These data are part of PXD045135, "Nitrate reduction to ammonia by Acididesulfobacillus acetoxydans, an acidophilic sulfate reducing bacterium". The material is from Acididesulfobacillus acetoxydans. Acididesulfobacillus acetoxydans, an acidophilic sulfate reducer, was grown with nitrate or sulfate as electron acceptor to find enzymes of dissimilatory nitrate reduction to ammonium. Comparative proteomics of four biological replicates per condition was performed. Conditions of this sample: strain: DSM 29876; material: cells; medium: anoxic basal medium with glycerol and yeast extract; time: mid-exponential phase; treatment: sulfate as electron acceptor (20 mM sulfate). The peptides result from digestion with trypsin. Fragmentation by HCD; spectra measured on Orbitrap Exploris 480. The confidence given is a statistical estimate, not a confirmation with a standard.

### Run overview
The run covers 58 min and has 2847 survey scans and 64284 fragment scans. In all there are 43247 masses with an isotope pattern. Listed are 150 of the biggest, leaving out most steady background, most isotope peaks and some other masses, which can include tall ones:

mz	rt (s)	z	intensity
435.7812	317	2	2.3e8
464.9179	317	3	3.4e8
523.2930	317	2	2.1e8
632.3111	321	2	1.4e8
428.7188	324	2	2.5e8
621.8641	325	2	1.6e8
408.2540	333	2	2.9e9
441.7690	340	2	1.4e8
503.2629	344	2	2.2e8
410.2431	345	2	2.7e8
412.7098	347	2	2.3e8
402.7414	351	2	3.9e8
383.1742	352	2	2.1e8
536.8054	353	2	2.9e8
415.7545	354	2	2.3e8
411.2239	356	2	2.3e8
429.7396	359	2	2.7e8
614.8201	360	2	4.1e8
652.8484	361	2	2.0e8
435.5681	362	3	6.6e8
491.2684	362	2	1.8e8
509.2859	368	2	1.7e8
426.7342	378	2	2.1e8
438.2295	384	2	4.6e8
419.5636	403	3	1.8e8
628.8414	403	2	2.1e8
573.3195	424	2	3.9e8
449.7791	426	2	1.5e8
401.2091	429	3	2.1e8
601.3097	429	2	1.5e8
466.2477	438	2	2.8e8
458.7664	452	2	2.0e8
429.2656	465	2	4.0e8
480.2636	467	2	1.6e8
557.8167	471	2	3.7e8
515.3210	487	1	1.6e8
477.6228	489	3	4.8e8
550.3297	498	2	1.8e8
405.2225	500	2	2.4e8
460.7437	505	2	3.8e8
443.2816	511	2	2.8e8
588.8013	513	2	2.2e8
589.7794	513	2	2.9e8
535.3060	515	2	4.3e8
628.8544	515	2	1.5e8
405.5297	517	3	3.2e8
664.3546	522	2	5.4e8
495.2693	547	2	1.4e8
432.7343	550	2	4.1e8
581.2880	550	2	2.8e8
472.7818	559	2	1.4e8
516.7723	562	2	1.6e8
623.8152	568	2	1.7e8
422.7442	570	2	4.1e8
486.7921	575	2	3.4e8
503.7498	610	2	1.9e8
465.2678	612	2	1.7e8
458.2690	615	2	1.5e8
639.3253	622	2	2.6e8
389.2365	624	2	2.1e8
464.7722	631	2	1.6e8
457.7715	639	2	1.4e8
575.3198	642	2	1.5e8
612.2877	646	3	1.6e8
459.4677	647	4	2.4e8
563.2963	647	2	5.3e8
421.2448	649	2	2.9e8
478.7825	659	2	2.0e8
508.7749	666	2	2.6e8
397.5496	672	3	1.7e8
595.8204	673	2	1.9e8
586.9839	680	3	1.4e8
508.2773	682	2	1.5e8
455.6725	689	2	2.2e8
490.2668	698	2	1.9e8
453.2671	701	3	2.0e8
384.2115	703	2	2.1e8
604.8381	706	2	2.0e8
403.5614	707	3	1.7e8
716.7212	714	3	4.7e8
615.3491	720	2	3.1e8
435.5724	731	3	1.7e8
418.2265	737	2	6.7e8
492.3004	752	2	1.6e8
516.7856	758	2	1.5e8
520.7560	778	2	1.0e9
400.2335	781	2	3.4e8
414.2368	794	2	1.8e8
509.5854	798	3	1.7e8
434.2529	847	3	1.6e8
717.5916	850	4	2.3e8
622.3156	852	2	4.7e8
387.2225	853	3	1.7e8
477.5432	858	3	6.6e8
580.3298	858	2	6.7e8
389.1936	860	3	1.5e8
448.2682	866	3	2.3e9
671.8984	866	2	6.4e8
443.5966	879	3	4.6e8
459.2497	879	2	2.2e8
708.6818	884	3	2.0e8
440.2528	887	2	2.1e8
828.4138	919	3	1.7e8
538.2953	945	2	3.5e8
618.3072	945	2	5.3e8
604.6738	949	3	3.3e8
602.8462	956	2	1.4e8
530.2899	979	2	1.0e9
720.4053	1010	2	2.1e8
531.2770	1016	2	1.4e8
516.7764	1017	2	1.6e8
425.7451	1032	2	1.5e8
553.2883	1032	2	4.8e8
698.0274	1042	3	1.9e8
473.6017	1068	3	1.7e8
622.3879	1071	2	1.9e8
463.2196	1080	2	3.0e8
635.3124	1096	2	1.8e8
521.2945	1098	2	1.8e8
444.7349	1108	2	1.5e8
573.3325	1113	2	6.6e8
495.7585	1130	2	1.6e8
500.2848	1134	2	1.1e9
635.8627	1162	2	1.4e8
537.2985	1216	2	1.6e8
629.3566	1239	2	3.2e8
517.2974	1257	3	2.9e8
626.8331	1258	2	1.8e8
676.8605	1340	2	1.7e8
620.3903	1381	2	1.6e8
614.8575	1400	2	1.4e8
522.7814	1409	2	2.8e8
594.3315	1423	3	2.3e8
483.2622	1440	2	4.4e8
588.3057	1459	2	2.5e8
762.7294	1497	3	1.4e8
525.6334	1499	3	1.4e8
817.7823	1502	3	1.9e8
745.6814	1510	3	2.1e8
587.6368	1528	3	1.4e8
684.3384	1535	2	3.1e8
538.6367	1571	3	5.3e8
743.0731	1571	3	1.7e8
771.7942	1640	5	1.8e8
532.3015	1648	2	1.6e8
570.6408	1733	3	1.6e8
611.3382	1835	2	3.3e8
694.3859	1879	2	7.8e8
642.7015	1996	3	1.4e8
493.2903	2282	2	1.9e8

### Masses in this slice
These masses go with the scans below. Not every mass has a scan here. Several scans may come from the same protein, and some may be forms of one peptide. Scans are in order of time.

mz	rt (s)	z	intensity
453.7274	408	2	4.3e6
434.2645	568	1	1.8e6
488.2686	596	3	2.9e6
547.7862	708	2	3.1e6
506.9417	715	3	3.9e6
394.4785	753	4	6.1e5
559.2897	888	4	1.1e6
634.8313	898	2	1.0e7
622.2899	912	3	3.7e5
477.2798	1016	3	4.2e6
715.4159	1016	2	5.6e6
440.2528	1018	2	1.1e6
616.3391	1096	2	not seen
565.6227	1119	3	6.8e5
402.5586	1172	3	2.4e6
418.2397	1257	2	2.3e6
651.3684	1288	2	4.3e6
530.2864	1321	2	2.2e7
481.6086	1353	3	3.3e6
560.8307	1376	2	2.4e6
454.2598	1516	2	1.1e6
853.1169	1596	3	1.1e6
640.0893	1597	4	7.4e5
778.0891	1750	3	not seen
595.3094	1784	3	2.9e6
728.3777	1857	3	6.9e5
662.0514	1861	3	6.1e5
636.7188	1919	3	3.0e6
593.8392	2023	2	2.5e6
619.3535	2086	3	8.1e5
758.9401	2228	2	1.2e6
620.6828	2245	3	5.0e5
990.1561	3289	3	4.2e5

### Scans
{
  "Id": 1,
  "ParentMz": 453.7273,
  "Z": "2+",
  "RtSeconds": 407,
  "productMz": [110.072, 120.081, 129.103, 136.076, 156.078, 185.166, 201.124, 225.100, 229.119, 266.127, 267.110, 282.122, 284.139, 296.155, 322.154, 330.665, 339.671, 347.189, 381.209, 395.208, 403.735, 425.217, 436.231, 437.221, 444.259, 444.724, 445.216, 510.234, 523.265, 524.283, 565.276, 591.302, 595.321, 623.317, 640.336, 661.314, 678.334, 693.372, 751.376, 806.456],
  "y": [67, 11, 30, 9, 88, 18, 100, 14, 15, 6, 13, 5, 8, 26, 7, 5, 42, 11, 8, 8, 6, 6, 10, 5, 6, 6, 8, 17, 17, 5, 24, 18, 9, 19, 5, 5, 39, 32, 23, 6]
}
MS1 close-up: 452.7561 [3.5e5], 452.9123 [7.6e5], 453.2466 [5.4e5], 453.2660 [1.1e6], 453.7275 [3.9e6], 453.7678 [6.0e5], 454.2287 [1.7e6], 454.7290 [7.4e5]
Labelled peaks: {"y1+ +H": 156.078, "y2+ +Q": 284.139, "y5+ +HGI": 591.302, "y5++": 296.155, "y6+ +S": 678.334, "y6++": 339.671, "b2+ +DI": 229.119, "b5+ +SHG": 510.234, "b6+ +I": 623.317, "b7+ +Q": 751.376, "y2-H2O+": 266.127, "y2-NH3+": 267.110, "y4-H2O+": 436.231, "y4-NH3+": 437.221, "y6-NH3+": 661.314, "y6-H2O++": 330.665, "a2+": 201.124, "a6+": 595.321, "p-H2O++": 444.724, "p-NH3++": 445.216, "internal SH": 225.100, "internal SHG": 282.122, "internal ISHG": 395.208, "imm(H)": 110.072}
Peptide call: DISHGIQH
Estimated probability: 0.98
Source protein: CBS domain pair protein (DEACI_1390, A0A8S0WFI1)

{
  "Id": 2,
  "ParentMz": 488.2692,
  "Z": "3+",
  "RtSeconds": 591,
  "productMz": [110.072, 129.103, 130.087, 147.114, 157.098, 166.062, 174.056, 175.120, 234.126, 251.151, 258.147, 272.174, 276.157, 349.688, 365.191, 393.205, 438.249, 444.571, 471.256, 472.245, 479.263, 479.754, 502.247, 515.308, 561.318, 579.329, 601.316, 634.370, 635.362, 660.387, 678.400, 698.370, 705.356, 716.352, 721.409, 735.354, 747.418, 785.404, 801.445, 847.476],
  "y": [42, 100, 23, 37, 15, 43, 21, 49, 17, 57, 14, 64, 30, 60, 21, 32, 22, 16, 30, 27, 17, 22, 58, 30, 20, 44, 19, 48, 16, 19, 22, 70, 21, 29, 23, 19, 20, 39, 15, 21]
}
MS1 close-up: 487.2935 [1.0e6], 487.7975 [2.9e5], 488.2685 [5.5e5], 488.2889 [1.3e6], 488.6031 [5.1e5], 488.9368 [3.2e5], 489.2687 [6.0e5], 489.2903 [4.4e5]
Labelled peaks: {"y1+ +K": 147.114, "y3+ +M(+15.99)A": 365.191, "y4+ +H": 502.247, "y5+ +V": 601.316, "y6+ +P": 698.370, "y6++": 349.688, "y7+ +S": 785.404, "y7++": 393.205, "b2+ +IH": 251.151, "b6+": 579.329, "b7+ +V": 678.400, "y1-H2O+": 129.103, "y1-NH3+": 130.087, "y4-CH4SO+": 438.249, "y6-CH4SO+": 634.370, "y7-CH4SO+": 721.409, "b6-H2O+": 561.318, "b7-H2O+": 660.387, "b8-H2O+": 747.418, "internal GV": 157.098, "imm(H)": 110.072}
Peptide call: IHTGIGVSPVHM(+15.99)AK
Estimated probability: 0.99
Source protein: 2-isopropylmalate synthase (leuA, A0A8S0XXB5)

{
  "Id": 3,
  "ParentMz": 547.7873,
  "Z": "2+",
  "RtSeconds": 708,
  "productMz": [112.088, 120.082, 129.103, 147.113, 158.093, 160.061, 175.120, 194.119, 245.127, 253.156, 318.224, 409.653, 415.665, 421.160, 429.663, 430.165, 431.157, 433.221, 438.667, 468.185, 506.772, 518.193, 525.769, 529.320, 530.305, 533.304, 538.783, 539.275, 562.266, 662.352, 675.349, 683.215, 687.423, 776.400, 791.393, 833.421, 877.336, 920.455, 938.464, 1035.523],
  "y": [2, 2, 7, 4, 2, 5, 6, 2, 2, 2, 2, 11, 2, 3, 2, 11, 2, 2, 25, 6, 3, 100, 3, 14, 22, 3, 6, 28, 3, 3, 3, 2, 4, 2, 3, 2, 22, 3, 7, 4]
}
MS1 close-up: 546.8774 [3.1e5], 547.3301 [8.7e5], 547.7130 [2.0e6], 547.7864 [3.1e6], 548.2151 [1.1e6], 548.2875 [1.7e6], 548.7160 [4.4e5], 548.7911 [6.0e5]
Labelled peaks: {"y1+ +R": 175.120, "y5+": 533.304, "y6+ +E": 662.352, "y7+ +E": 791.393, "y8+ +F": 938.464, "b3+ +RFE": 433.221, "b4+ +E": 562.266, "b5+ +L": 675.349, "b6+ +T": 776.400, "b7+ +G": 833.421, "b8+ +S": 920.455, "y1-NH3+": 158.093, "y2-NH3+": 245.127, "p-H2O++": 538.783, "p-NH3++": 539.275, "imm(R-NH3)": 112.088, "imm(F)": 120.082}
Peptide call: RFEELTGSR
Estimated probability: 0.99
Source protein: AMP-dependent synthetase/ligase (DEACI_1854, A0A8S0WXY8)

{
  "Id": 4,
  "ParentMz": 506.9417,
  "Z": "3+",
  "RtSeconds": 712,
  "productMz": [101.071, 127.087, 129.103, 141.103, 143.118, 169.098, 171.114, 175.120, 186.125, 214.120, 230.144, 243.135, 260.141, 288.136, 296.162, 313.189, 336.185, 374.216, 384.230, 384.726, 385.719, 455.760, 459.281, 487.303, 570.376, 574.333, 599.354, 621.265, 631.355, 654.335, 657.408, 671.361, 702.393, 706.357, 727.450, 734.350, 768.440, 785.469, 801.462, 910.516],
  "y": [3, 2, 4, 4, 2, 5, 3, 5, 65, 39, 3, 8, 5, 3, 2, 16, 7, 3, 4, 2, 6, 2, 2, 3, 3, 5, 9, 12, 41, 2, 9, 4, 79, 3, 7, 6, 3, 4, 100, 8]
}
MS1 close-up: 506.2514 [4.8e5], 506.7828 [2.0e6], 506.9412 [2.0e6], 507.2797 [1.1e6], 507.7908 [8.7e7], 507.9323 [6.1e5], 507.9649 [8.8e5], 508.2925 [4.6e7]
Labelled peaks: none made
Peptide call: none found
Some peaks fit a peptide that may have been co-isolated: NVVAGSLAQR, 2+, precursor 507.79. Ions: y1+ 175.120, b2+ 214.120, b3+ 313.189, y3+ 374.216, y5+ 574.333, y6+ 631.355, y7+ 702.393, y8+ 801.462

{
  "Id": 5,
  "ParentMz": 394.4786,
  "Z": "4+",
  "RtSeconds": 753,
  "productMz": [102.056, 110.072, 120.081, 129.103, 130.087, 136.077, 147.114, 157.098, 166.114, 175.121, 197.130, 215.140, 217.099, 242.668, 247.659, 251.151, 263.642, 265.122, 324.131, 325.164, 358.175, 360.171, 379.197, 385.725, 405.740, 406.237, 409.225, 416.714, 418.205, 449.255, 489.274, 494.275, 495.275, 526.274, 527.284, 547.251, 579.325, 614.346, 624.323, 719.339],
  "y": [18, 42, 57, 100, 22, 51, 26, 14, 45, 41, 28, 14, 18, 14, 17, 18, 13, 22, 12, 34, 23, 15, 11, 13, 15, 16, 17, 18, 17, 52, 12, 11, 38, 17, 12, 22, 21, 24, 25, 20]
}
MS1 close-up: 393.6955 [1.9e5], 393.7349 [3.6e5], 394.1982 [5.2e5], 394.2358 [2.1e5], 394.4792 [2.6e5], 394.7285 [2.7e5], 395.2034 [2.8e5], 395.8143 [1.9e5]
Compared with scan 2, the neutral mass is about 112.10 Da heavier. The peaks in common include scan 2's b2+, b6+ and y1+. Shifted by that mass, divided by the ion's charge: scan 2's y4+ to 614.346 (y5+ here), y6++ to 405.740 (y7++ here), y7++ to 449.255 (y8++ here).
Labelled peaks: {"y1+ +K": 147.114, "y5+": 614.346, "y7++ +PV": 405.740, "y8++ +S": 449.255, "b2+ +IH": 251.151, "b4+ +TG": 409.225, "b6+ +IG": 579.325, "y1-H2O+": 129.103, "y1-NH3+": 130.087, "imm(H)": 110.072}
Peptide call: IHTGIGVSPVHMAKK
Estimated probability: 0.99
Source protein: 2-isopropylmalate synthase (leuA, A0A8S0XXB5)

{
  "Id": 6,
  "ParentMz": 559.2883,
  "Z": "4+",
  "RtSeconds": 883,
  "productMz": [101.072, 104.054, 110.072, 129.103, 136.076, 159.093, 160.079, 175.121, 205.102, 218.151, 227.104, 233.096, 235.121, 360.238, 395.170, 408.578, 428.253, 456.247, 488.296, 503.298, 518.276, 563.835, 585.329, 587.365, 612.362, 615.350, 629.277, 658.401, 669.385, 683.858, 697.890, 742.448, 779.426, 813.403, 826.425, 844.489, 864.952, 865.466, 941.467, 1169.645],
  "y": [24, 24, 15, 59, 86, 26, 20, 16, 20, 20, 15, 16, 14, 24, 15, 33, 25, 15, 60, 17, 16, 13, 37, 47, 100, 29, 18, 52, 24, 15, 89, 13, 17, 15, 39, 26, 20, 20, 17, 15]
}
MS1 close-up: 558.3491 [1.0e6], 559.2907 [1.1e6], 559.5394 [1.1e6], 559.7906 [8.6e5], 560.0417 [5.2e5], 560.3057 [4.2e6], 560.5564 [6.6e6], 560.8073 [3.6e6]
Labelled peaks: {"y2+ +AK": 218.151, "y10++": 563.835, "y11++ +P": 612.362, "y11+++": 408.578, "y12++ +N": 669.385, "y13++ +G": 697.890, "y14++ +Y": 779.426, "y17++ +GGG": 864.952, "b2+ +MT": 233.096, "y1-H2O+": 129.103, "a2+": 205.102, "imm(M)": 104.054, "imm(Y)": 136.076}
Peptide call: MTTATGGGYGNPLERPADKVAK
Estimated probability: 0.90
Source protein: Hydantoin utilization protein B (DEACI_1482, A0A8S0W7J1)

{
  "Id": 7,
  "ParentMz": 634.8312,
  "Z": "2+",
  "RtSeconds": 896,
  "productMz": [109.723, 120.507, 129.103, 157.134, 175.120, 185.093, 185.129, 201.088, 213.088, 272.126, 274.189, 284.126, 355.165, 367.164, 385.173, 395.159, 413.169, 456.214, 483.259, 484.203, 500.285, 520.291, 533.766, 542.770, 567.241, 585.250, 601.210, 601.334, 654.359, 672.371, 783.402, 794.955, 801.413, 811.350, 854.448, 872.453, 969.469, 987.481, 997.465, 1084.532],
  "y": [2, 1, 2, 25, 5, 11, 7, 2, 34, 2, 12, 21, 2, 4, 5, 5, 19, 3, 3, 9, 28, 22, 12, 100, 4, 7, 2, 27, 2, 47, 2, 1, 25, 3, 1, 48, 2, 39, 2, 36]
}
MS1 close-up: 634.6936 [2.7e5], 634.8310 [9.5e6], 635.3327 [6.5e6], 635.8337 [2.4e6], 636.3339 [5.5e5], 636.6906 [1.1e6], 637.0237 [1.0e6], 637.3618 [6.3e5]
Labelled peaks: {"y1+ +R": 175.120, "y2+ +V": 274.189, "y4+ +PE": 500.285, "y5+ +T": 601.334, "y6+ +A": 672.371, "y7+ +E": 801.413, "y8+ +A": 872.453, "y9+ +D": 987.481, "y10+ +P": 1084.532, "y10++": 542.770, "b2+ +AI": 185.129, "y4-NH3+": 483.259, "y6-H2O+": 654.359, "y7-H2O+": 783.402, "y8-H2O+": 854.448, "y9-H2O+": 969.469, "y10-H2O++": 533.766, "a2+": 157.134, "internal PD-CO": 185.093, "internal AE": 201.088, "internal PD": 213.088, "internal AEA": 272.126, "internal PDA": 284.126, "internal PDAE": 413.169, "internal PDAEA": 484.203, "internal PDAEAT": 585.250}
Peptide call: AIPDAEATPEVR
Estimated probability: 0.99
Source protein: Alkylhydroperoxidase AhpD core domain protein (DEACI_0535, A0A8S0VW17)

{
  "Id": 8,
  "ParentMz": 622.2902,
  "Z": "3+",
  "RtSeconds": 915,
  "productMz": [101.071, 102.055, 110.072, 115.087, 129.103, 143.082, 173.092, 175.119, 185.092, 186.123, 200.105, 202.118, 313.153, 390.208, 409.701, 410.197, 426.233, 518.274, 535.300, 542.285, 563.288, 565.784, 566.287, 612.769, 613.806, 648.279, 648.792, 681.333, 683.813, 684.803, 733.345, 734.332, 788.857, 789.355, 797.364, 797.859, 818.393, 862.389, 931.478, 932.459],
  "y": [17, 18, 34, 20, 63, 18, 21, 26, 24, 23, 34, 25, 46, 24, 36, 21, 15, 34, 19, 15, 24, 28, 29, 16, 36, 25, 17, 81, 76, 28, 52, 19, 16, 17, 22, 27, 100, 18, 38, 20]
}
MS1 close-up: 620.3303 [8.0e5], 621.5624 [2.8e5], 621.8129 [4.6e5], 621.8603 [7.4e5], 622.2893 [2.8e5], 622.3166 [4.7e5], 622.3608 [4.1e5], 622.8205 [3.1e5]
Labelled peaks: {"y2+ +PG": 173.092, "y12++": 612.769, "y13++ +A": 648.279, "y14++ +A": 683.813, "y15++ +V": 733.345, "y16++ +Q": 797.364, "b2+ +AA": 143.082, "b12++": 565.784, "y16-NH3++": 788.857, "b13-NH3++": 613.806, "a2+": 115.087, "imm(Q)": 101.071, "imm(E)": 102.055, "imm(H)": 110.072, "b12++ isotope": 566.287, "y16-NH3++ isotope": 789.355, "y16++ isotope": 797.859}
Peptide call: AAEQVAAAPSHPLPAENPG + a calcium ion in place of two protons (+37.947 Da) (site open)
Estimated probability: 0.40
Source protein: Late competence development protein ComFB (DEACI_1335, A0A8S0W2U2), if the peptide is right

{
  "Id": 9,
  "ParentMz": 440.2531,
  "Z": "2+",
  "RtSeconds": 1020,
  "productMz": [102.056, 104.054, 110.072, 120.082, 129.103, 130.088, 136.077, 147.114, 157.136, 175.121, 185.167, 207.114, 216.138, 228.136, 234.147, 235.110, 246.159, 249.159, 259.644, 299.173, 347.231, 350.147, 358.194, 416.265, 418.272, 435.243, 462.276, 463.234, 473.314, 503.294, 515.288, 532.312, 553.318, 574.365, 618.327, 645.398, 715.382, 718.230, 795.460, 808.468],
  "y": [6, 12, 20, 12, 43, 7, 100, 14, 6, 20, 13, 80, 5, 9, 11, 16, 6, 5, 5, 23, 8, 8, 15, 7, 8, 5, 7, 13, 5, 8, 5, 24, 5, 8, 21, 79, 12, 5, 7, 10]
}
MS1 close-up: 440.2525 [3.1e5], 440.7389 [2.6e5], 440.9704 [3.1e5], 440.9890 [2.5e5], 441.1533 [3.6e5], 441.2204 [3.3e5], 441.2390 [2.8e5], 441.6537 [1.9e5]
Labelled peaks: {"y1+ +K": 147.114, "y2+ +S": 234.147, "y3+ +L": 347.231, "y4+ +A": 418.272, "y5+ +N": 532.312, "y6+ +L": 645.398, "y7+ +Y": 808.468, "b2+ +AY": 235.110, "y1-H2O+": 129.103, "y1-NH3+": 130.088, "y2-H2O+": 216.138, "y5-NH3+": 515.288, "b7-H2O+": 715.382, "a2+": 207.114, "internal LN": 228.136, "internal LNA": 299.173, "imm(Y)": 136.077}
Peptide call: AYLNALSK
Estimated probability: 0.99
Source protein: 2-isopropylmalate synthase (leuA, A0A8S0XXB5)

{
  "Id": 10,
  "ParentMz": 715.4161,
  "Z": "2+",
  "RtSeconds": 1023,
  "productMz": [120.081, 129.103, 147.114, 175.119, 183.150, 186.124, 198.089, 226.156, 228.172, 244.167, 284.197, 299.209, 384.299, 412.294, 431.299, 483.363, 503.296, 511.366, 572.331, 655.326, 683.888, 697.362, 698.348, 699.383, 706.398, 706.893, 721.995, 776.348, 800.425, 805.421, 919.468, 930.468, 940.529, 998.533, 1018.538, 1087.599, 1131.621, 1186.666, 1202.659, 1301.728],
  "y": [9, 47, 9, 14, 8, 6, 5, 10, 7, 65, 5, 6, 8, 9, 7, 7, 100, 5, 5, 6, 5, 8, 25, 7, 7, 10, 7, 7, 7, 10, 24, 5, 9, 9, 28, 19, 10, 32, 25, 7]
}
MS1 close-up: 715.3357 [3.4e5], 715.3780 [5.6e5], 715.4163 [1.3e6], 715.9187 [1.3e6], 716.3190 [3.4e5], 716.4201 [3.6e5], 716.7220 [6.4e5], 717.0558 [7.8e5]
Labelled peaks: {"y1+ +K": 147.114, "y2+ +P": 244.167, "y9+": 805.421, "y10+ +N": 919.468, "y11+ +V": 1018.538, "y12+ +I": 1131.621, "y13+ +A": 1202.659, "y14+ +V": 1301.728, "b2+ +KV": 228.172, "b3+ +A": 299.209, "b4+ +I": 412.294, "b5+ +V": 511.366, "b11+": 940.529, "b12+ +F": 1087.599, "b13+ +V": 1186.666, "y1-H2O+": 129.103, "y2-H2O+": 226.156, "a4+": 384.299, "internal VAI": 284.197, "imm(F)": 120.081}
Peptide call: KVAIVNGSGGGFVPK
Estimated probability: 0.99
Source protein: GTP cyclohydrolase 1 type 2 homolog (DEACI_4038, A0A8S0Y4T4)

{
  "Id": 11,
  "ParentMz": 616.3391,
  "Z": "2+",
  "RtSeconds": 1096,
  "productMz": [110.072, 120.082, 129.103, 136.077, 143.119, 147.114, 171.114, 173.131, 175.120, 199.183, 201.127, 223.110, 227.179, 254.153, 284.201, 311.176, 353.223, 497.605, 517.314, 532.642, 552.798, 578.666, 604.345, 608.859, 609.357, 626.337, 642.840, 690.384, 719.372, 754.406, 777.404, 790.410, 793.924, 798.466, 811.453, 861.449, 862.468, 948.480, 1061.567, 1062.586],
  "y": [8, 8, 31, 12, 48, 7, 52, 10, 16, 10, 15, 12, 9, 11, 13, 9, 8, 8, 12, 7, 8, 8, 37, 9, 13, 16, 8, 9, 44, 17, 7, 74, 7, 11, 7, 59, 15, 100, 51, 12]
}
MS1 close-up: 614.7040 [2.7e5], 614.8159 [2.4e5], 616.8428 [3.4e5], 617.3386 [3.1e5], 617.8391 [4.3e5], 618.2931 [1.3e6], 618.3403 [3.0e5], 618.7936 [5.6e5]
Labelled peaks: {"y1+ +R": 175.120, "y5+": 517.314, "y6+ +S": 604.345, "y7+ +D": 719.372, "y8+ +A": 790.410, "y9+ +A": 861.449, "y10+ +S": 948.480, "y11+ +L": 1061.567, "b2+ +AV": 171.114, "b3+ +L": 284.201, "b4-H2O+": 353.223, "a2+": 143.119, "internal LS-CO": 173.131, "internal LS": 201.127}
Peptide call: AVLSAADSGLTAR
Estimated probability: 0.99
Source protein: GTP cyclohydrolase 1 type 2 homolog (DEACI_4038, A0A8S0Y4T4)

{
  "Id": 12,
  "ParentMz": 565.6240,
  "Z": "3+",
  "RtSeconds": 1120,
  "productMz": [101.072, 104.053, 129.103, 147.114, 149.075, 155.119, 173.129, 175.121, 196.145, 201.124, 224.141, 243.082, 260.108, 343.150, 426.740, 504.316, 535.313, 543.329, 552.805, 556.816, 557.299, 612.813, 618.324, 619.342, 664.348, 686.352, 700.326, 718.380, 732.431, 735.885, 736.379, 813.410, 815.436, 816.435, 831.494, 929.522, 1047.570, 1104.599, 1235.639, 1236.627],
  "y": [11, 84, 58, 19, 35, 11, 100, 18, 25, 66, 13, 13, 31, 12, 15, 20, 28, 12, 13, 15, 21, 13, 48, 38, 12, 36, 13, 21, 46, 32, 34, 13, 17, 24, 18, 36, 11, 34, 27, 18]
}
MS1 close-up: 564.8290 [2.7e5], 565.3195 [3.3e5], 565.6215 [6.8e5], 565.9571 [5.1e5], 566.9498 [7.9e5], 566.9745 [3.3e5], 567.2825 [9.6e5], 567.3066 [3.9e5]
Labelled peaks: {"y1+ +K": 147.114, "y4+ +QKT": 504.316, "y5+ +D": 619.342, "y6+ +L": 732.431, "y7+ +V": 831.494, "y9+ +SE": 1047.570, "y10+ +G": 1104.599, "y10++": 552.805, "y11+ +M": 1235.639, "y11++": 618.324, "y13++ +TV": 718.380, "b2+ +MQ": 260.108, "y1-H2O+": 129.103, "b2-NH3+": 243.082, "b3-H2O+": 343.150, "imm(Q)": 101.072, "imm(M)": 104.053}
Peptide call: MQTVMGSEVLDQKTK
Estimated probability: 0.99
Source protein: Alkylhydroperoxidase AhpD core domain protein (DEACI_0535, A0A8S0VW17)

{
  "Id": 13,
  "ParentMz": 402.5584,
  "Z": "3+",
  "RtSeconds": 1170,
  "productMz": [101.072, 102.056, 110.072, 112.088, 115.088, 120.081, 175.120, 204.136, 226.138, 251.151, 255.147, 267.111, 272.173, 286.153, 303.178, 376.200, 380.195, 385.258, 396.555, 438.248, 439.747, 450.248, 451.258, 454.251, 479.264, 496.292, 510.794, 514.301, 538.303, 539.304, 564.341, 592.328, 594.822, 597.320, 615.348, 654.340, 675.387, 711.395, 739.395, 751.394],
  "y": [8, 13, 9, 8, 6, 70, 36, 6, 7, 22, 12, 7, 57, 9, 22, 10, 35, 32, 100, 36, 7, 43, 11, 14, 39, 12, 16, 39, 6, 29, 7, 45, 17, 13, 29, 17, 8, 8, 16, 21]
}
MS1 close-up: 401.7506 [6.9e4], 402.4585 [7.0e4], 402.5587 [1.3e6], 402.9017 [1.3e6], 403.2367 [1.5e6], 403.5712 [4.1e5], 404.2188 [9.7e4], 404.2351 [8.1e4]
Labelled peaks: {"y1+ +R": 175.120, "y2+ +Q": 303.178, "y3+ +F": 450.248, "y4+ +F": 597.320, "y5+ +G": 654.340, "y6+ +P": 751.394, "y6++": 376.200, "y7++ +R": 454.251, "y8++ +L": 510.794, "y9++ +G": 539.304, "y2-NH3+": 286.153, "b4-NH3+": 438.248, "b6-NH3+": 592.328, "b7-NH3+": 739.395, "a1+": 101.072, "p-H2O+++": 396.555, "imm(R-NH3)": 112.088, "imm(F)": 120.081}
Peptide call: QGLRPGFFQR
Estimated probability: 0.99
Source protein: Aminotransferase class I and II (DEACI_1389, A0A8S0WXN3)
Looks chimeric with: IHEVLTEIPR, 3+, precursor 402.90. Ions: b2+ 251.151, y2+ 272.173, b3+ 380.195, y3+ 385.258, b4+ 479.264, y4+ 514.301, y5+ 615.348

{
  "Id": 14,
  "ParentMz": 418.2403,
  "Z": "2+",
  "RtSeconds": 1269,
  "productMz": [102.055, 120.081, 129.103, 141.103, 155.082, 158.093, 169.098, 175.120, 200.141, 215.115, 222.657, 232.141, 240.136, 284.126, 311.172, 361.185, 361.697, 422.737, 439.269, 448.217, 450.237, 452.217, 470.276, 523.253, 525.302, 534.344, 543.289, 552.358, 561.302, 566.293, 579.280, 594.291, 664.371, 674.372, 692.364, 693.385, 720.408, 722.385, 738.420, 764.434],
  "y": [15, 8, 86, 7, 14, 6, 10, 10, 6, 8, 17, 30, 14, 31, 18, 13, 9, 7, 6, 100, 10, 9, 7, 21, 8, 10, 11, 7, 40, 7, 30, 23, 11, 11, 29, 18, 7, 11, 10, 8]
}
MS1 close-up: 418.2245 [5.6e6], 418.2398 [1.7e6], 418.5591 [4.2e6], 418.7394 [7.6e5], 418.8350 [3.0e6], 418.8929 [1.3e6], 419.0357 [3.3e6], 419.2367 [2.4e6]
Labelled peaks: {"y5+": 594.291}
Peptide call: KINVQYA
Estimated probability: 0.45
Source protein: Protein translocase subunit SecY (secY, A0A8S0WWB5), if the peptide is right

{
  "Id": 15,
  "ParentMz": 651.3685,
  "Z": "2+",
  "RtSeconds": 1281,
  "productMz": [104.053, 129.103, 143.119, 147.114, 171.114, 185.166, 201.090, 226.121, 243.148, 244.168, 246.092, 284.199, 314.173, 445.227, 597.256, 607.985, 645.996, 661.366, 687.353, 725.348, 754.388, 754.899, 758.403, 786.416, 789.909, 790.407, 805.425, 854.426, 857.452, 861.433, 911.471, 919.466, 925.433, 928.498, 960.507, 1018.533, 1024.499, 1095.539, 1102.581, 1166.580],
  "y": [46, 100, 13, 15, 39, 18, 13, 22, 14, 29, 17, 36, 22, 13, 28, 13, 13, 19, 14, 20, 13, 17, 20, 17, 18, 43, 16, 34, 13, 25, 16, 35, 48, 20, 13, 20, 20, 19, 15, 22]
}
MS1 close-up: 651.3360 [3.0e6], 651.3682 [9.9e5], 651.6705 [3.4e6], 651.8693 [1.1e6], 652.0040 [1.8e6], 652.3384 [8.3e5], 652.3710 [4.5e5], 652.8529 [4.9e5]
Compared with scan 10, this peptide measures about 128.10 Da lighter. Shared peaks include that scan's y1+, y2+, y9+, y10+ and y11+. Shifted by that mass: scan 10's b3+ to 171.114 (b2+ here), b4+ to 284.199 (b3+ here).
Labelled peaks: {"y1+ +K": 147.114, "y2+ +P": 244.168, "y7+": 661.366, "y9+ +GS": 805.425, "y10+ +N": 919.466, "y11+ +V": 1018.533, "b2+ +VA": 171.114, "b3+ +I": 284.199, "y1-H2O+": 129.103, "a2+": 143.119}
Peptide call: VAIVNGSGGGFVPK
Estimated probability: 0.99
Source protein: GTP cyclohydrolase 1 type 2 homolog (DEACI_4038, A0A8S0Y4T4)
Looks chimeric with: MNKAELVAAVAEKTDM(+15.99)SK, 3+, precursor 651.34. Ions: b2+ 246.092, b4+ 445.227, y5+ 597.256, b6+ 687.353, y8+ 925.433, b9+ 928.498, y9+ 1024.499, y10+ 1095.539, y11+ 1166.580

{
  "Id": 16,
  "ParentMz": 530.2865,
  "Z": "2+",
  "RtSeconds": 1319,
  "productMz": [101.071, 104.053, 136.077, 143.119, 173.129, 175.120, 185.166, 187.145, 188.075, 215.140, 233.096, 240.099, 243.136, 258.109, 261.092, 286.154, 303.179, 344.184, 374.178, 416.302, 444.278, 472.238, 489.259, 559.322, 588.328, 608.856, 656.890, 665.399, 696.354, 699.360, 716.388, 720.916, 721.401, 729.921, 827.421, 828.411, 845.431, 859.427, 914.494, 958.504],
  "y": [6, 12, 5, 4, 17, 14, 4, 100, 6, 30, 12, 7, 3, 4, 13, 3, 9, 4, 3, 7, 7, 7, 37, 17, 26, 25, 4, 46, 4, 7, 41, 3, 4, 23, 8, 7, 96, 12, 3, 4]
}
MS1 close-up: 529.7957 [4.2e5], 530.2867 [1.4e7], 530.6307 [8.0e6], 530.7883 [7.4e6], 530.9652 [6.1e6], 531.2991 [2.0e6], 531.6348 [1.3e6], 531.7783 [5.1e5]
Labelled peaks: {"y1+ +R": 175.120, "y2+ +Q": 303.179, "y3+ +W": 489.259, "y4+ +V": 588.328, "y5+ +Q": 716.388, "y6+ +E": 845.431, "b2+ +TL": 215.140, "b3+ +E": 344.184, "b4+ +Q": 472.238, "y2-NH3+": 286.154, "y5-NH3+": 699.360, "y6-H2O+": 827.421, "y6-NH3+": 828.411, "a2+": 187.145, "internal EQ-H2O": 240.099, "internal LE": 243.136, "internal EQ": 258.109, "imm(Q)": 101.071}
Peptide call: TLEQVWQR
Estimated probability: 0.99
Source protein: GTP cyclohydrolase 1 type 2 homolog (DEACI_4038, A0A8S0Y4T4)

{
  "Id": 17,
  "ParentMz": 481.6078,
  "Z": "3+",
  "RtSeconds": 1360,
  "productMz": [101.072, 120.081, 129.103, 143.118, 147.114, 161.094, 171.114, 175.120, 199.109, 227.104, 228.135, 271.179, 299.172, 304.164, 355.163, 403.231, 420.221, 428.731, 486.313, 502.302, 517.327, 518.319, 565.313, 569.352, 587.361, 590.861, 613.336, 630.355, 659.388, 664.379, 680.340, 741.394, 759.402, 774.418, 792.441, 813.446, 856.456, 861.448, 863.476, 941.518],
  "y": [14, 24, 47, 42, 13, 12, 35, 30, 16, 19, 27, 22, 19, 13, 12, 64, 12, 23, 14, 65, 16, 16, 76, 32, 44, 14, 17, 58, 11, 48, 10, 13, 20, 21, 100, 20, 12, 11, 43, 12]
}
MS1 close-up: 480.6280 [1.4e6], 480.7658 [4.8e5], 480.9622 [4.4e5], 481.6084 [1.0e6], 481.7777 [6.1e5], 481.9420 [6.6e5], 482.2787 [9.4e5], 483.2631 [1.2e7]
Labelled peaks: {"y1+ +R": 175.120, "y2+ +E": 304.164, "y3+ +V": 403.231, "y4+ +V": 502.302, "y5+ +Q": 630.355, "y6+ +E": 759.402, "y7+ +P": 856.456, "y7++": 428.731, "b4+": 486.313, "b5+ +T": 587.361, "b8+ +PEQ": 941.518, "y5-NH3+": 613.336, "y6-H2O+": 741.394, "y7-NH3++": 420.221, "b5-H2O+": 569.352, "internal TP": 199.109, "internal PE": 227.104, "internal PEQ": 355.163, "imm(Q)": 101.072}
Peptide call: KLMLTPEQVVER
Estimated probability: 0.99
Source protein: 2-isopropylmalate synthase (leuA, A0A8S0XXB5)
Looks chimeric with: VAGAVGFSVR, 2+, precursor 481.78. Ions: b2+ 171.114, b3+ 228.135, b4+ 299.172, y5+ 565.313, y6+ 664.379, y8+ 792.441, y9+ 863.476

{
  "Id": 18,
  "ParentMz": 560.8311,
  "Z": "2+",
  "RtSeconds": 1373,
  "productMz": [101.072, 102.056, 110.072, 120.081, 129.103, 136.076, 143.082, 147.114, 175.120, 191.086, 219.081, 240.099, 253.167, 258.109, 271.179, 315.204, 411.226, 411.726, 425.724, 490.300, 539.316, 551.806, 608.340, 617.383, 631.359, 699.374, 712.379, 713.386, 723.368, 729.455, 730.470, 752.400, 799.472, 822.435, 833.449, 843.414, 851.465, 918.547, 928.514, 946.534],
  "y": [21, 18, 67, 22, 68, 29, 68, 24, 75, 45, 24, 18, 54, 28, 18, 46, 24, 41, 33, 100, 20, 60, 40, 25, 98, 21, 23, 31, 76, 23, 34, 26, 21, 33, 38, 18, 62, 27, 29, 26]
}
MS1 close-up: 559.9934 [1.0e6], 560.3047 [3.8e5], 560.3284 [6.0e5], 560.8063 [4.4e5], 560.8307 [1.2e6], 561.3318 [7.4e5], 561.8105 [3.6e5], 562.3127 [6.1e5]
Labelled peaks: {"y1+ +R": 175.120, "y4+ +TTL": 490.300, "y6+ +FD": 752.400, "y7+ +V": 851.465, "b5+": 631.359, "b7+ +TT": 833.449, "b8+ +L": 946.534, "y2-NH3+": 271.179, "b2-NH3+": 253.167, "a8+": 918.547, "imm(F)": 120.081}
Peptide call: LRVFDTTLR
Estimated probability: 0.99
Source protein: 2-isopropylmalate synthase (leuA, A0A8S0XXB5)

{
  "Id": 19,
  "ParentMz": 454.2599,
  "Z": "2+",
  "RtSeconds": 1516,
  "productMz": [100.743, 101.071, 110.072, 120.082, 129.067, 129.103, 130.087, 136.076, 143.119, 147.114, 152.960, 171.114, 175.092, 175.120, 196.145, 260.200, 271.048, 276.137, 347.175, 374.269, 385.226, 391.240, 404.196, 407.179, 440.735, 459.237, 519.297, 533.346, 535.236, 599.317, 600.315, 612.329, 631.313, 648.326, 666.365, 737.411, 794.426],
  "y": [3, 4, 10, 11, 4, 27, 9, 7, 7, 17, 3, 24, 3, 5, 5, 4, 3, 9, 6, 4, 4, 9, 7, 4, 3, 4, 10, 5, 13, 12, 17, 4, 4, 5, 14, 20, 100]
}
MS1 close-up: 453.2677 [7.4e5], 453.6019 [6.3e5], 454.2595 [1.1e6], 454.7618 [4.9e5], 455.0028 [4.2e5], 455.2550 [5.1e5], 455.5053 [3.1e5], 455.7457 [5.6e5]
Labelled peaks: {"y1+ +K": 147.114, "y2+ +I": 260.200, "y3+ +M": 391.240, "y4+ +Q": 519.297, "y5+ +F": 666.365, "y6+ +A": 737.411, "y7+ +G": 794.426, "b2+ +IG": 171.114, "b6+": 648.326, "y1-H2O+": 129.103, "y1-NH3+": 130.087, "a2+": 143.119, "internal GA": 129.067, "internal FQ": 276.137, "internal AFQ": 347.175, "internal GAFQ": 404.196, "internal FQM": 407.179, "imm(Q)": 101.071, "imm(F)": 120.082}
Peptide call: IGAFQMIK
Estimated probability: 0.99
Source protein: Acyl-CoA dehydrogenase/oxidase C-terminal (DEACI_1885, A0A8S0WFP2)

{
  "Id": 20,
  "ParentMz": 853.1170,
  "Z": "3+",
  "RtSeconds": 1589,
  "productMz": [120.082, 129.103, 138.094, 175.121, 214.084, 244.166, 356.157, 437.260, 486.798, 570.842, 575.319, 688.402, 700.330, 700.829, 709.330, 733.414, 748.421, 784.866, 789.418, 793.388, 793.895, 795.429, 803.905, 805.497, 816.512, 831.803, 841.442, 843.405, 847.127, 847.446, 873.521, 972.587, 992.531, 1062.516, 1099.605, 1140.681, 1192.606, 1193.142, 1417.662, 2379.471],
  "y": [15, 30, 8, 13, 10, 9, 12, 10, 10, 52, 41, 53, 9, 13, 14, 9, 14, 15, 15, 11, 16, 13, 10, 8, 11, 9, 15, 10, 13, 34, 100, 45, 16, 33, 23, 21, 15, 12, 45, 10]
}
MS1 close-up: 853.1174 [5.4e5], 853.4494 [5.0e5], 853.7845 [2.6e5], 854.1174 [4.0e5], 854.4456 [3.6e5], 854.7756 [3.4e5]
Labelled peaks: {"y1+ +R": 175.121, "y5+": 575.319, "y6+ +I": 688.402, "y7+ +K": 816.512, "y8+ +G": 873.521, "y8++": 437.260, "y9+ +V": 972.587, "y9++": 486.798, "y11+ +PA": 1140.681, "y11++": 570.842, "y15++": 748.421, "b10+": 1062.516, "b14+": 1417.662, "b14++": 709.330, "b16++ +PA": 793.388, "b3-H2O+": 214.084, "b14-H2O++": 700.330, "b14-NH3++": 700.829, "b16-NH3++": 784.866, "p-H2O+++": 847.127, "p-NH3+++": 847.446, "internal PGSN": 356.157, "imm(F)": 120.082, "b16++ isotope": 793.895}
Peptide call: SSGEGMFRPLPGSNPAVGKIGELTR
Estimated probability: 0.90
Source protein: GTP cyclohydrolase 1 type 2 homolog (DEACI_4038, A0A8S0Y4T4)

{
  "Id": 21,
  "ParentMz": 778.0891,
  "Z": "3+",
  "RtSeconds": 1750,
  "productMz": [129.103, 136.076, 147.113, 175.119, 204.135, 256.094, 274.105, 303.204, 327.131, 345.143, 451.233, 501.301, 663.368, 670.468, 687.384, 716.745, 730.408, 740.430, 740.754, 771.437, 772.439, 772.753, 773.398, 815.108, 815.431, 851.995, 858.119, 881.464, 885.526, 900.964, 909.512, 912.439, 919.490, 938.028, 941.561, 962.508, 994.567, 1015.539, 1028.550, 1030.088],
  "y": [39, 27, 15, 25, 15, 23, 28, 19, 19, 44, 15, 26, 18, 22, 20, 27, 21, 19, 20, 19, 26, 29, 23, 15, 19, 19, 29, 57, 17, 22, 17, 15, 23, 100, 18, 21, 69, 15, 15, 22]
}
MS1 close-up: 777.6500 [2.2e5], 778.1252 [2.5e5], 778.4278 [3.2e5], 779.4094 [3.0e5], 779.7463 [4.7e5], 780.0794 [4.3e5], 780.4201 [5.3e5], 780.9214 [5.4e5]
Labelled peaks: {"y1+ +K": 147.113, "y2+ +G": 204.135, "y3+ +V": 303.204, "y16++": 851.995, "y17++ +D": 909.512, "y18++ +G": 938.028, "y19++ +L": 994.567, "y20++ +A": 1030.088, "b3+ +GSE": 274.105, "b4+ +A": 345.143, "b20++": 1015.539, "y1-H2O+": 129.103, "b3-H2O+": 256.094, "b4-H2O+": 327.131, "imm(Y)": 136.076}
Peptide call: GSEALGDATVKLRYPDGSLVVGK
Estimated probability: 0.90
Source protein: 2-isopropylmalate synthase (leuA, A0A8S0XXB5)

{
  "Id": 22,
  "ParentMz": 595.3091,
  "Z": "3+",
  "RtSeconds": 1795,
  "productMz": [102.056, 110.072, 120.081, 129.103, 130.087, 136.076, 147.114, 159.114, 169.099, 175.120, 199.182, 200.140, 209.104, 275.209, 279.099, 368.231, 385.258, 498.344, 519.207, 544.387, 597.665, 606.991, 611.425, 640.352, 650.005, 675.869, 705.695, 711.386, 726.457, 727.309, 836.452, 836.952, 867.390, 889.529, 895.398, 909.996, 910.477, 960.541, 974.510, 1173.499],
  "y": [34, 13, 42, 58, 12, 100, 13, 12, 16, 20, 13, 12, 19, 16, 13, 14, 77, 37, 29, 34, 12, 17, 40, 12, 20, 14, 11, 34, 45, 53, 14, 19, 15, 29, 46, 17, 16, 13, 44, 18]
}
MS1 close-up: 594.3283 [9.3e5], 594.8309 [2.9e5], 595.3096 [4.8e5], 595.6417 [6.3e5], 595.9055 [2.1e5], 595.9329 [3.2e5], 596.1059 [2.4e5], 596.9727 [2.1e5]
Labelled peaks: {"y1+ +R": 175.120, "y3+ +PL": 385.258, "y4+ +I": 498.344, "y5+ +L": 611.425, "y6+ +D": 726.457, "y7+ +Y": 889.529, "b2+ +AH": 209.104, "b6+": 727.309, "b8+ +PA": 895.398, "b10+ +YD": 1173.499, "y3-NH3+": 368.231, "internal PA": 169.099, "internal YD": 279.099, "imm(E)": 102.056, "imm(H)": 110.072, "imm(Y)": 136.076}
Peptide call: AHPYEEPAYDLIPLR
Estimated probability: 0.99
Source protein: GTP cyclohydrolase 1 type 2 homolog (DEACI_4038, A0A8S0Y4T4)

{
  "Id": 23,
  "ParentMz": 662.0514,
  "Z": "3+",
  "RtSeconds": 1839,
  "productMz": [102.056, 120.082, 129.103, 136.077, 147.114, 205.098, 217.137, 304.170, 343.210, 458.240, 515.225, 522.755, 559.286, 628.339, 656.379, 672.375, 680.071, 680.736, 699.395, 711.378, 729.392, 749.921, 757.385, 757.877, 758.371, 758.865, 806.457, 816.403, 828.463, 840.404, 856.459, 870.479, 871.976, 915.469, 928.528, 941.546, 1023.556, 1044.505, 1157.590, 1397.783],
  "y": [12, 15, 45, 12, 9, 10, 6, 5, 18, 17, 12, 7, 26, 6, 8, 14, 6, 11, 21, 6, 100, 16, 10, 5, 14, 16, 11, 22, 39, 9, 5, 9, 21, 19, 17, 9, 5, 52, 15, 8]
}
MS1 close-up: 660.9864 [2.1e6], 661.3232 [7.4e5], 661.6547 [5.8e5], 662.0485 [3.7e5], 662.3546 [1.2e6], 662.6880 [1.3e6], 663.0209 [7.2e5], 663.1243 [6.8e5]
Labelled peaks: {"y1+ +K": 147.114, "y13+": 1397.783, "y13++": 699.395, "y14++ +T": 749.921, "y15++ +L": 806.457, "y16++ +M": 871.976, "y17++ +L": 928.528, "y1-H2O+": 129.103, "y8-NH3+": 828.463, "b9-NH3+": 1023.556, "p-NH3+++": 656.379, "internal ERTA": 458.240, "imm(E)": 102.056}
Peptide call: KLMLTPEQVVERTAAAVK
Estimated probability: 0.90
Source protein: 2-isopropylmalate synthase (leuA, A0A8S0XXB5)

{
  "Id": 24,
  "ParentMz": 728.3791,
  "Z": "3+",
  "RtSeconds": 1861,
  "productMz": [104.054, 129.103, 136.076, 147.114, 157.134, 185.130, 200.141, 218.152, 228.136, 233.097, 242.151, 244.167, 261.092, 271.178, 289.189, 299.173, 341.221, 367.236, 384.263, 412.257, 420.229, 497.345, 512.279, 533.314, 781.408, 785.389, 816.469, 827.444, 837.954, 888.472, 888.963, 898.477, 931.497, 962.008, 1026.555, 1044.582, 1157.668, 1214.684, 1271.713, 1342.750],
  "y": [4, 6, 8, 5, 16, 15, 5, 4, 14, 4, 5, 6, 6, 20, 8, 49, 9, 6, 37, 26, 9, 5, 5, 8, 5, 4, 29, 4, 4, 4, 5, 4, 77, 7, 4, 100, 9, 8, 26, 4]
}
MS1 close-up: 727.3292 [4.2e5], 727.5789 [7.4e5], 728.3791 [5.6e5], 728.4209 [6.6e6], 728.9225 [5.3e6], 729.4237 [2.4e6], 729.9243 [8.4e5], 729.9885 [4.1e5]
Labelled peaks: {"y1+ +K": 147.114, "y13++": 781.408, "y14++ +L": 837.954, "y15++ +T": 888.472, "y16++ +F": 962.008, "b2+ +ME": 261.092, "y1-H2O+": 129.103, "a2+": 233.097, "imm(M)": 104.054}
Peptide call: MEFTLSEEQKMLQDAVRK
Estimated probability: 0.90
Source protein: Acyl-CoA dehydrogenase/oxidase C-terminal (DEACI_1885, A0A8S0WFP2)
Looks chimeric with: LAGGIIDSPVLMAAK, 2+, precursor 728.42. Ions: b2+ 185.130, y2+ 218.152, b3+ 242.151, y3+ 289.189, b4+ 299.173, b5+ 412.257, y4+ 420.229, y5+ 533.314, y8+ 816.469, y9+ 931.497, y10+ 1044.582, y11+ 1157.668, y12+ 1214.684, y13+ 1271.713, y14+ 1342.750

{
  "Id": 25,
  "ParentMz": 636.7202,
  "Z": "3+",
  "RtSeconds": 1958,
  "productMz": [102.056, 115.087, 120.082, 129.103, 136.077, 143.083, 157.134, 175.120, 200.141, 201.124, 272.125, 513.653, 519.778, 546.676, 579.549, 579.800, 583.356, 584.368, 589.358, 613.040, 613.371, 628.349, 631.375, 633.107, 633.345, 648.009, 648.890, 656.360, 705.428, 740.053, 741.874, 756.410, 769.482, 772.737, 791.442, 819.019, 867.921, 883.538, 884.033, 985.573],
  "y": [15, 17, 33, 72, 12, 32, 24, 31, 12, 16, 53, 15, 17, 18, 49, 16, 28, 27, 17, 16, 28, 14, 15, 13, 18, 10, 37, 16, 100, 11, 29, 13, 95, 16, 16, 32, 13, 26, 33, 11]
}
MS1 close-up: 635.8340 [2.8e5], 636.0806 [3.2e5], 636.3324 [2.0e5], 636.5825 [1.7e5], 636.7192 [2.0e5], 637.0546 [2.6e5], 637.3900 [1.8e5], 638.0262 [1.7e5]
Labelled peaks: {"y1+ +R": 175.120, "y10++": 584.368, "y11++ +E": 648.890, "y12++ +L": 705.428, "y13++ +K": 769.482, "y14++ +V": 819.019, "y15++ +E": 883.538, "y15+++": 589.358, "y16+++ +A": 613.040, "b2+ +AA": 143.083, "b3+ +E": 272.125, "a2+": 115.087, "internal SI": 201.124, "imm(E)": 102.056, "y16+++ isotope": 613.371, "y15++ isotope": 884.033}
Peptide call: AAEVKLESILPERLLAR
Estimated probability: 0.90
Source protein: GTP cyclohydrolase 1 type 2 homolog (DEACI_4038, A0A8S0Y4T4)

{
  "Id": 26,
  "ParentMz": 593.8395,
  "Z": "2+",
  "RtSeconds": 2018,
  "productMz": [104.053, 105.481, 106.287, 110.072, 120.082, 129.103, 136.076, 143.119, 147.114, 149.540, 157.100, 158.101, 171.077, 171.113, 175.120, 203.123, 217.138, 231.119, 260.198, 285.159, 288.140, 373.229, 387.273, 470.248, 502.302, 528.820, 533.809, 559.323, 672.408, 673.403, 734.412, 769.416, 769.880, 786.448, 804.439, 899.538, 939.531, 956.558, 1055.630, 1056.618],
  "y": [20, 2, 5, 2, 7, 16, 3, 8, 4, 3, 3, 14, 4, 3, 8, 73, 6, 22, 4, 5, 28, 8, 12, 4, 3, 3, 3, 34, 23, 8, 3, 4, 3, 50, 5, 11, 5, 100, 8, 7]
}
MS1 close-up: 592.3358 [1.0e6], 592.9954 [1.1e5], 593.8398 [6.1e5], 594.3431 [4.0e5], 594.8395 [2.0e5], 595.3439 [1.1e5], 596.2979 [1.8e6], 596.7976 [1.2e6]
Labelled peaks: {"y1+ +R": 175.120, "y3+ +IV": 387.273, "y4+ +D": 502.302, "y5+ +G": 559.323, "y6+ +L": 672.408, "y7+ +N": 786.448, "y8+ +L": 899.538, "y9+ +G": 956.558, "y10+ +V": 1055.630, "b2+ +MV": 231.119, "b3+ +G": 288.140, "y9-NH3+": 939.531, "a2+": 203.123, "internal GL-CO": 143.119, "internal GL": 171.113, "internal GLN": 285.159, "imm(M)": 104.053}
Peptide call: MVGLNLGDIVR
Estimated probability: 0.99
Source protein: DUF951 domain-containing protein (DEACI_0420, A0A8S0WE27)

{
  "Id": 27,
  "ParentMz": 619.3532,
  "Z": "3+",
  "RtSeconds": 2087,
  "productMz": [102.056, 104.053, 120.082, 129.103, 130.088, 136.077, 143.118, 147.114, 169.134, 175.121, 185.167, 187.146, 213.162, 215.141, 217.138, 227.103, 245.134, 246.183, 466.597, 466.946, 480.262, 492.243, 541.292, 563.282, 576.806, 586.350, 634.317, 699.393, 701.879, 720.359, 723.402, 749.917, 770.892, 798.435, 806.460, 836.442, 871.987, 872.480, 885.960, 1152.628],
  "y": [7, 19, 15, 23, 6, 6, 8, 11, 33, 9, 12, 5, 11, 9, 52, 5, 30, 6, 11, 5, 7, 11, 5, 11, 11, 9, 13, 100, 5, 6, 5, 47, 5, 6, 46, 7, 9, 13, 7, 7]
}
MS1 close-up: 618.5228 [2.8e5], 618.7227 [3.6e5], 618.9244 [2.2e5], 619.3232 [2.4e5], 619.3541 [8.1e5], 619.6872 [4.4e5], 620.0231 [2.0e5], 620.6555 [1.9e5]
Against scan 23, the neutral mass is about 128.09 Da lighter. Recurring here: scan 23's y1+, y13++, y14++, y15++ and y16++.
Labelled peaks: {"y1+ +K": 147.114, "y2+ +V": 246.183, "y11++": 586.350, "y13++ +PE": 699.393, "y14++ +T": 749.917, "y15++ +L": 806.460, "y16++ +M": 871.987, "b2+ +LM": 245.134, "y1-H2O+": 129.103, "y1-NH3+": 130.088, "a2+": 217.138, "internal LT-CO": 187.146, "internal LT": 215.141, "internal PE": 227.103, "imm(E)": 102.056, "imm(M)": 104.053}
Peptide call: LMLTPEQVVERTAAAVK
Estimated probability: 0.90
Source protein: 2-isopropylmalate synthase (leuA, A0A8S0XXB5)

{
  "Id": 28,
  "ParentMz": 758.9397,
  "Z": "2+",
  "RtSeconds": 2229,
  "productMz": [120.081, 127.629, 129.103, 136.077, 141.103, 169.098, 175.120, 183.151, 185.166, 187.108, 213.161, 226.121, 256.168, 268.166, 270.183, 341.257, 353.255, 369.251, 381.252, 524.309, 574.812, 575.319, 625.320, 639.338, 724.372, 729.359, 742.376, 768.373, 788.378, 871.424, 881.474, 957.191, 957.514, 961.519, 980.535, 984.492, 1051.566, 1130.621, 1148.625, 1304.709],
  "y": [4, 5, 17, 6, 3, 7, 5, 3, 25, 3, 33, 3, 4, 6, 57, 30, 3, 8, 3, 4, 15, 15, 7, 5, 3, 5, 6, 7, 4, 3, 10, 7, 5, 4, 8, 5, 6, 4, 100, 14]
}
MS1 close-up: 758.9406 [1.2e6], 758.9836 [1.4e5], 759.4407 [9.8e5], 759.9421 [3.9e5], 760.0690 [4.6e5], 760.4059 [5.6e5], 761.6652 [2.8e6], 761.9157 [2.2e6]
Labelled peaks: {"y4+": 524.309, "y5+ +D": 639.338, "y6+ +E": 768.373, "y7+ +L": 881.474, "y8+ +V": 980.535, "y9+ +A": 1051.566, "y10+ +P": 1148.625, "y10++": 574.812, "y12+ +GV": 1304.709, "b2+ +IV": 213.161, "b3+ +G": 270.183, "b4+ +V": 369.251, "y1-H2O+": 129.103, "y10-H2O+": 1130.621, "a2+": 185.166, "a4+": 341.257, "internal PA-CO": 141.103, "internal PA": 169.098, "internal VGV": 256.168, "internal VPA": 268.166, "internal PAVL": 381.252, "internal PAVLED": 625.320, "imm(Y)": 136.077, "y10++ isotope": 575.319}
Peptide call: IVGVPAVLEDYTLK
Estimated probability: 0.99
Source protein: 2-isopropylmalate synthase (leuA, A0A8S0XXB5)

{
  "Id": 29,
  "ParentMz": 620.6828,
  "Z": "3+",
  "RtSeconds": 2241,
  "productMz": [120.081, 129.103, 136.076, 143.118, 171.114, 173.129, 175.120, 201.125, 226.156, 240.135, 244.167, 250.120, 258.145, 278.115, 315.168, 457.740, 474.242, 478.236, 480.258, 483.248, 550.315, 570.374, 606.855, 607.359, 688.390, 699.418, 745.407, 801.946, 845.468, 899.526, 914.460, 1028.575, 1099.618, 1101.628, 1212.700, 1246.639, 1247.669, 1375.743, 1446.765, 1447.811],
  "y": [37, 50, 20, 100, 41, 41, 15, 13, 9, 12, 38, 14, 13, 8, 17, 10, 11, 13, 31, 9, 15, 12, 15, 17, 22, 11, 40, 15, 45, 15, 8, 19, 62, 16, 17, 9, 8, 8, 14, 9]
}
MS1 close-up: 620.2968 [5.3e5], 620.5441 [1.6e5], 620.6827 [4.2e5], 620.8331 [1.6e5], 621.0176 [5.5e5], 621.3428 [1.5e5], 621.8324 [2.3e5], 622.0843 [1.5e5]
Labelled peaks: {"y2+ +PK": 244.167, "y5+ +RVA": 570.374, "y6+ +E": 699.418, "y8+ +TV": 899.526, "y9+ +E": 1028.575, "y10+ +A": 1099.618, "y10++": 550.315, "y11+ +I": 1212.700, "y11++": 606.855, "y12+ +Y": 1375.743, "y12++": 688.390, "y13++ +N": 745.407, "y14++ +I": 801.946, "y15++ +S": 845.468, "b2+ +AV": 171.114, "b3+ +S": 258.145, "b13+": 1446.765, "y1-H2O+": 129.103, "y2-H2O+": 226.156, "b3-H2O+": 240.135, "a2+": 143.118, "internal SI-CO": 173.129, "internal SI": 201.125, "internal NY-CO": 250.120, "internal NY": 278.115, "internal SIN": 315.168, "internal SINY": 478.236, "imm(Y)": 136.076, "y11++ isotope": 607.359}
Peptide call: AVSINYIAETVERVAPK
Estimated probability: 0.99
Source protein: GTP cyclohydrolase 1 type 2 homolog (DEACI_4038, A0A8S0Y4T4)

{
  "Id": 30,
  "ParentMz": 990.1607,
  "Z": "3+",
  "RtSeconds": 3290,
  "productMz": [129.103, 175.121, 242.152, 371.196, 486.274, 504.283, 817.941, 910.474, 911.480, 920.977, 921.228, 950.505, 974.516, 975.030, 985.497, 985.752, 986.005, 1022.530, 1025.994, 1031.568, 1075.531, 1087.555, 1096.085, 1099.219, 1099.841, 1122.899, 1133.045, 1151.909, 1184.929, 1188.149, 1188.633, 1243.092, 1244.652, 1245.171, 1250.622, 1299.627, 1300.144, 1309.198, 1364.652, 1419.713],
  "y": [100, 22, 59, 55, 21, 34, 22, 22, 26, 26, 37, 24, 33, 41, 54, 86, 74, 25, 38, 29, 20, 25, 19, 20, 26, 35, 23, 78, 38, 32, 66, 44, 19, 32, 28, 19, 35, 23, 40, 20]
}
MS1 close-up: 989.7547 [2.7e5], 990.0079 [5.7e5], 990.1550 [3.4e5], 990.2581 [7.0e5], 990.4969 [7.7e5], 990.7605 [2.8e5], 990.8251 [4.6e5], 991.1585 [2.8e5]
Labelled peaks: {"y1+ +R": 175.121, "y8+": 950.505, "y9+ +H": 1087.555, "y10+ +Y": 1250.622, "y18++": 1025.994, "y19++ +V": 1075.531, "y20++ +D": 1133.045, "y22++ +GY": 1243.092, "y23++ +L": 1299.627, "b2+ +LQ": 242.152, "b3+ +E": 371.196, "y12-NH3+": 1419.713}
Peptide call: LQELGYDVAGEELDSVYHSFLELADR
Estimated probability: 0.90
Source protein: 2-isopropylmalate synthase (leuA, A0A8S0XXB5)

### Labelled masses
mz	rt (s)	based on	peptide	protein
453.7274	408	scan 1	DISHGIQH	CBS domain pair protein (A0A8S0WFI1)
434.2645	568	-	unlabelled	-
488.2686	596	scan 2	IHTGIGVSPVHM(+15.99)AK	leuA
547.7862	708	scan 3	RFEELTGSR	AMP-dependent synthetase/ligase (A0A8S0WXY8)
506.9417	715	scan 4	unlabelled	-
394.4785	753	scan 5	IHTGIGVSPVHMAKK	leuA
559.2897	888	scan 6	MTTATGGGYGNPLERPADKVAK	Hydantoin utilization protein B (A0A8S0W7J1)
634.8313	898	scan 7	AIPDAEATPEVR	Alkylhydroperoxidase AhpD core domain protein (A0A8S0VW17)
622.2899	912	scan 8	AAEQVAAAPSHPLPAENPG plus a calcium ion in place of two protons (+37.947 Da), site not determined (only a guess)	Late competence development protein ComFB (A0A8S0W2U2), if the peptide is right
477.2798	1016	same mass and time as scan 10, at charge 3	KVAIVNGSGGGFVPK	GTP cyclohydrolase 1 type 2 homolog (A0A8S0Y4T4)
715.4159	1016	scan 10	KVAIVNGSGGGFVPK	GTP cyclohydrolase 1 type 2 homolog (A0A8S0Y4T4)
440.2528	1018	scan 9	AYLNALSK	leuA
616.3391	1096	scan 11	AVLSAADSGLTAR	GTP cyclohydrolase 1 type 2 homolog (A0A8S0Y4T4)
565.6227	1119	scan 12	MQTVMGSEVLDQKTK	Alkylhydroperoxidase AhpD core domain protein (A0A8S0VW17)
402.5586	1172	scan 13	QGLRPGFFQR	Aminotransferase class I and II (A0A8S0WXN3)
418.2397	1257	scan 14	KINVQYA (only a guess)	secY, if the peptide is right
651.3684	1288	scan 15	VAIVNGSGGGFVPK	GTP cyclohydrolase 1 type 2 homolog (A0A8S0Y4T4)
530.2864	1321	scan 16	TLEQVWQR	GTP cyclohydrolase 1 type 2 homolog (A0A8S0Y4T4)
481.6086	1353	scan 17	KLMLTPEQVVER	leuA
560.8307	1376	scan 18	LRVFDTTLR	leuA
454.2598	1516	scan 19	IGAFQMIK	Acyl-CoA dehydrogenase/oxidase C-terminal (A0A8S0WFP2)
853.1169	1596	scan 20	SSGEGMFRPLPGSNPAVGKIGELTR	GTP cyclohydrolase 1 type 2 homolog (A0A8S0Y4T4)
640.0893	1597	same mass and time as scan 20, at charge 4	SSGEGMFRPLPGSNPAVGKIGELTR	GTP cyclohydrolase 1 type 2 homolog (A0A8S0Y4T4)
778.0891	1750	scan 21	GSEALGDATVKLRYPDGSLVVGK	leuA
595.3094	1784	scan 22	AHPYEEPAYDLIPLR	GTP cyclohydrolase 1 type 2 homolog (A0A8S0Y4T4)
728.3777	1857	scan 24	MEFTLSEEQKMLQDAVRK	Acyl-CoA dehydrogenase/oxidase C-terminal (A0A8S0WFP2)
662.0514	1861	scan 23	KLMLTPEQVVERTAAAVK	leuA
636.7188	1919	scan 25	AAEVKLESILPERLLAR	GTP cyclohydrolase 1 type 2 homolog (A0A8S0Y4T4)
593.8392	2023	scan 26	MVGLNLGDIVR	DUF951 domain-containing protein (A0A8S0WE27)
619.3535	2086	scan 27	LMLTPEQVVERTAAAVK	leuA
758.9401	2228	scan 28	IVGVPAVLEDYTLK	leuA
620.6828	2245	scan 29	AVSINYIAETVERVAPK	GTP cyclohydrolase 1 type 2 homolog (A0A8S0Y4T4)
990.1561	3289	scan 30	LQELGYDVAGEELDSVYHSFLELADR	leuA

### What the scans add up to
- Scans 2, 5, 9, 17, 18, 21, 23, 27, 28 and 30: 10 peptides of 2-isopropylmalate synthase (leuA, A0A8S0XXB5). These scans cover residues 4-12, 95-126, 340-365, 436-449, 454-476 and 489-496 of its 505 residues.
- Scans 7 and 12: 2 peptides of Alkylhydroperoxidase AhpD core domain protein (DEACI_0535, A0A8S0VW17). These scans cover residues 6-17 and 51-65 of its 125 residues.
- Scans 10, 11, 15, 16, 20, 22, 25 and 29: 8 peptides of GTP cyclohydrolase 1 type 2 homolog (DEACI_4038, A0A8S0Y4T4). These scans cover residues 2-18, 179-220, 228-242, 261-268, 271-283 and 302-316 of its 388 residues.
- Scans 19 and 24: 2 peptides of Acyl-CoA dehydrogenase/oxidase C-terminal (DEACI_1885, A0A8S0WFP2). These scans cover residues 1-18 and 276-283 of its 385 residues.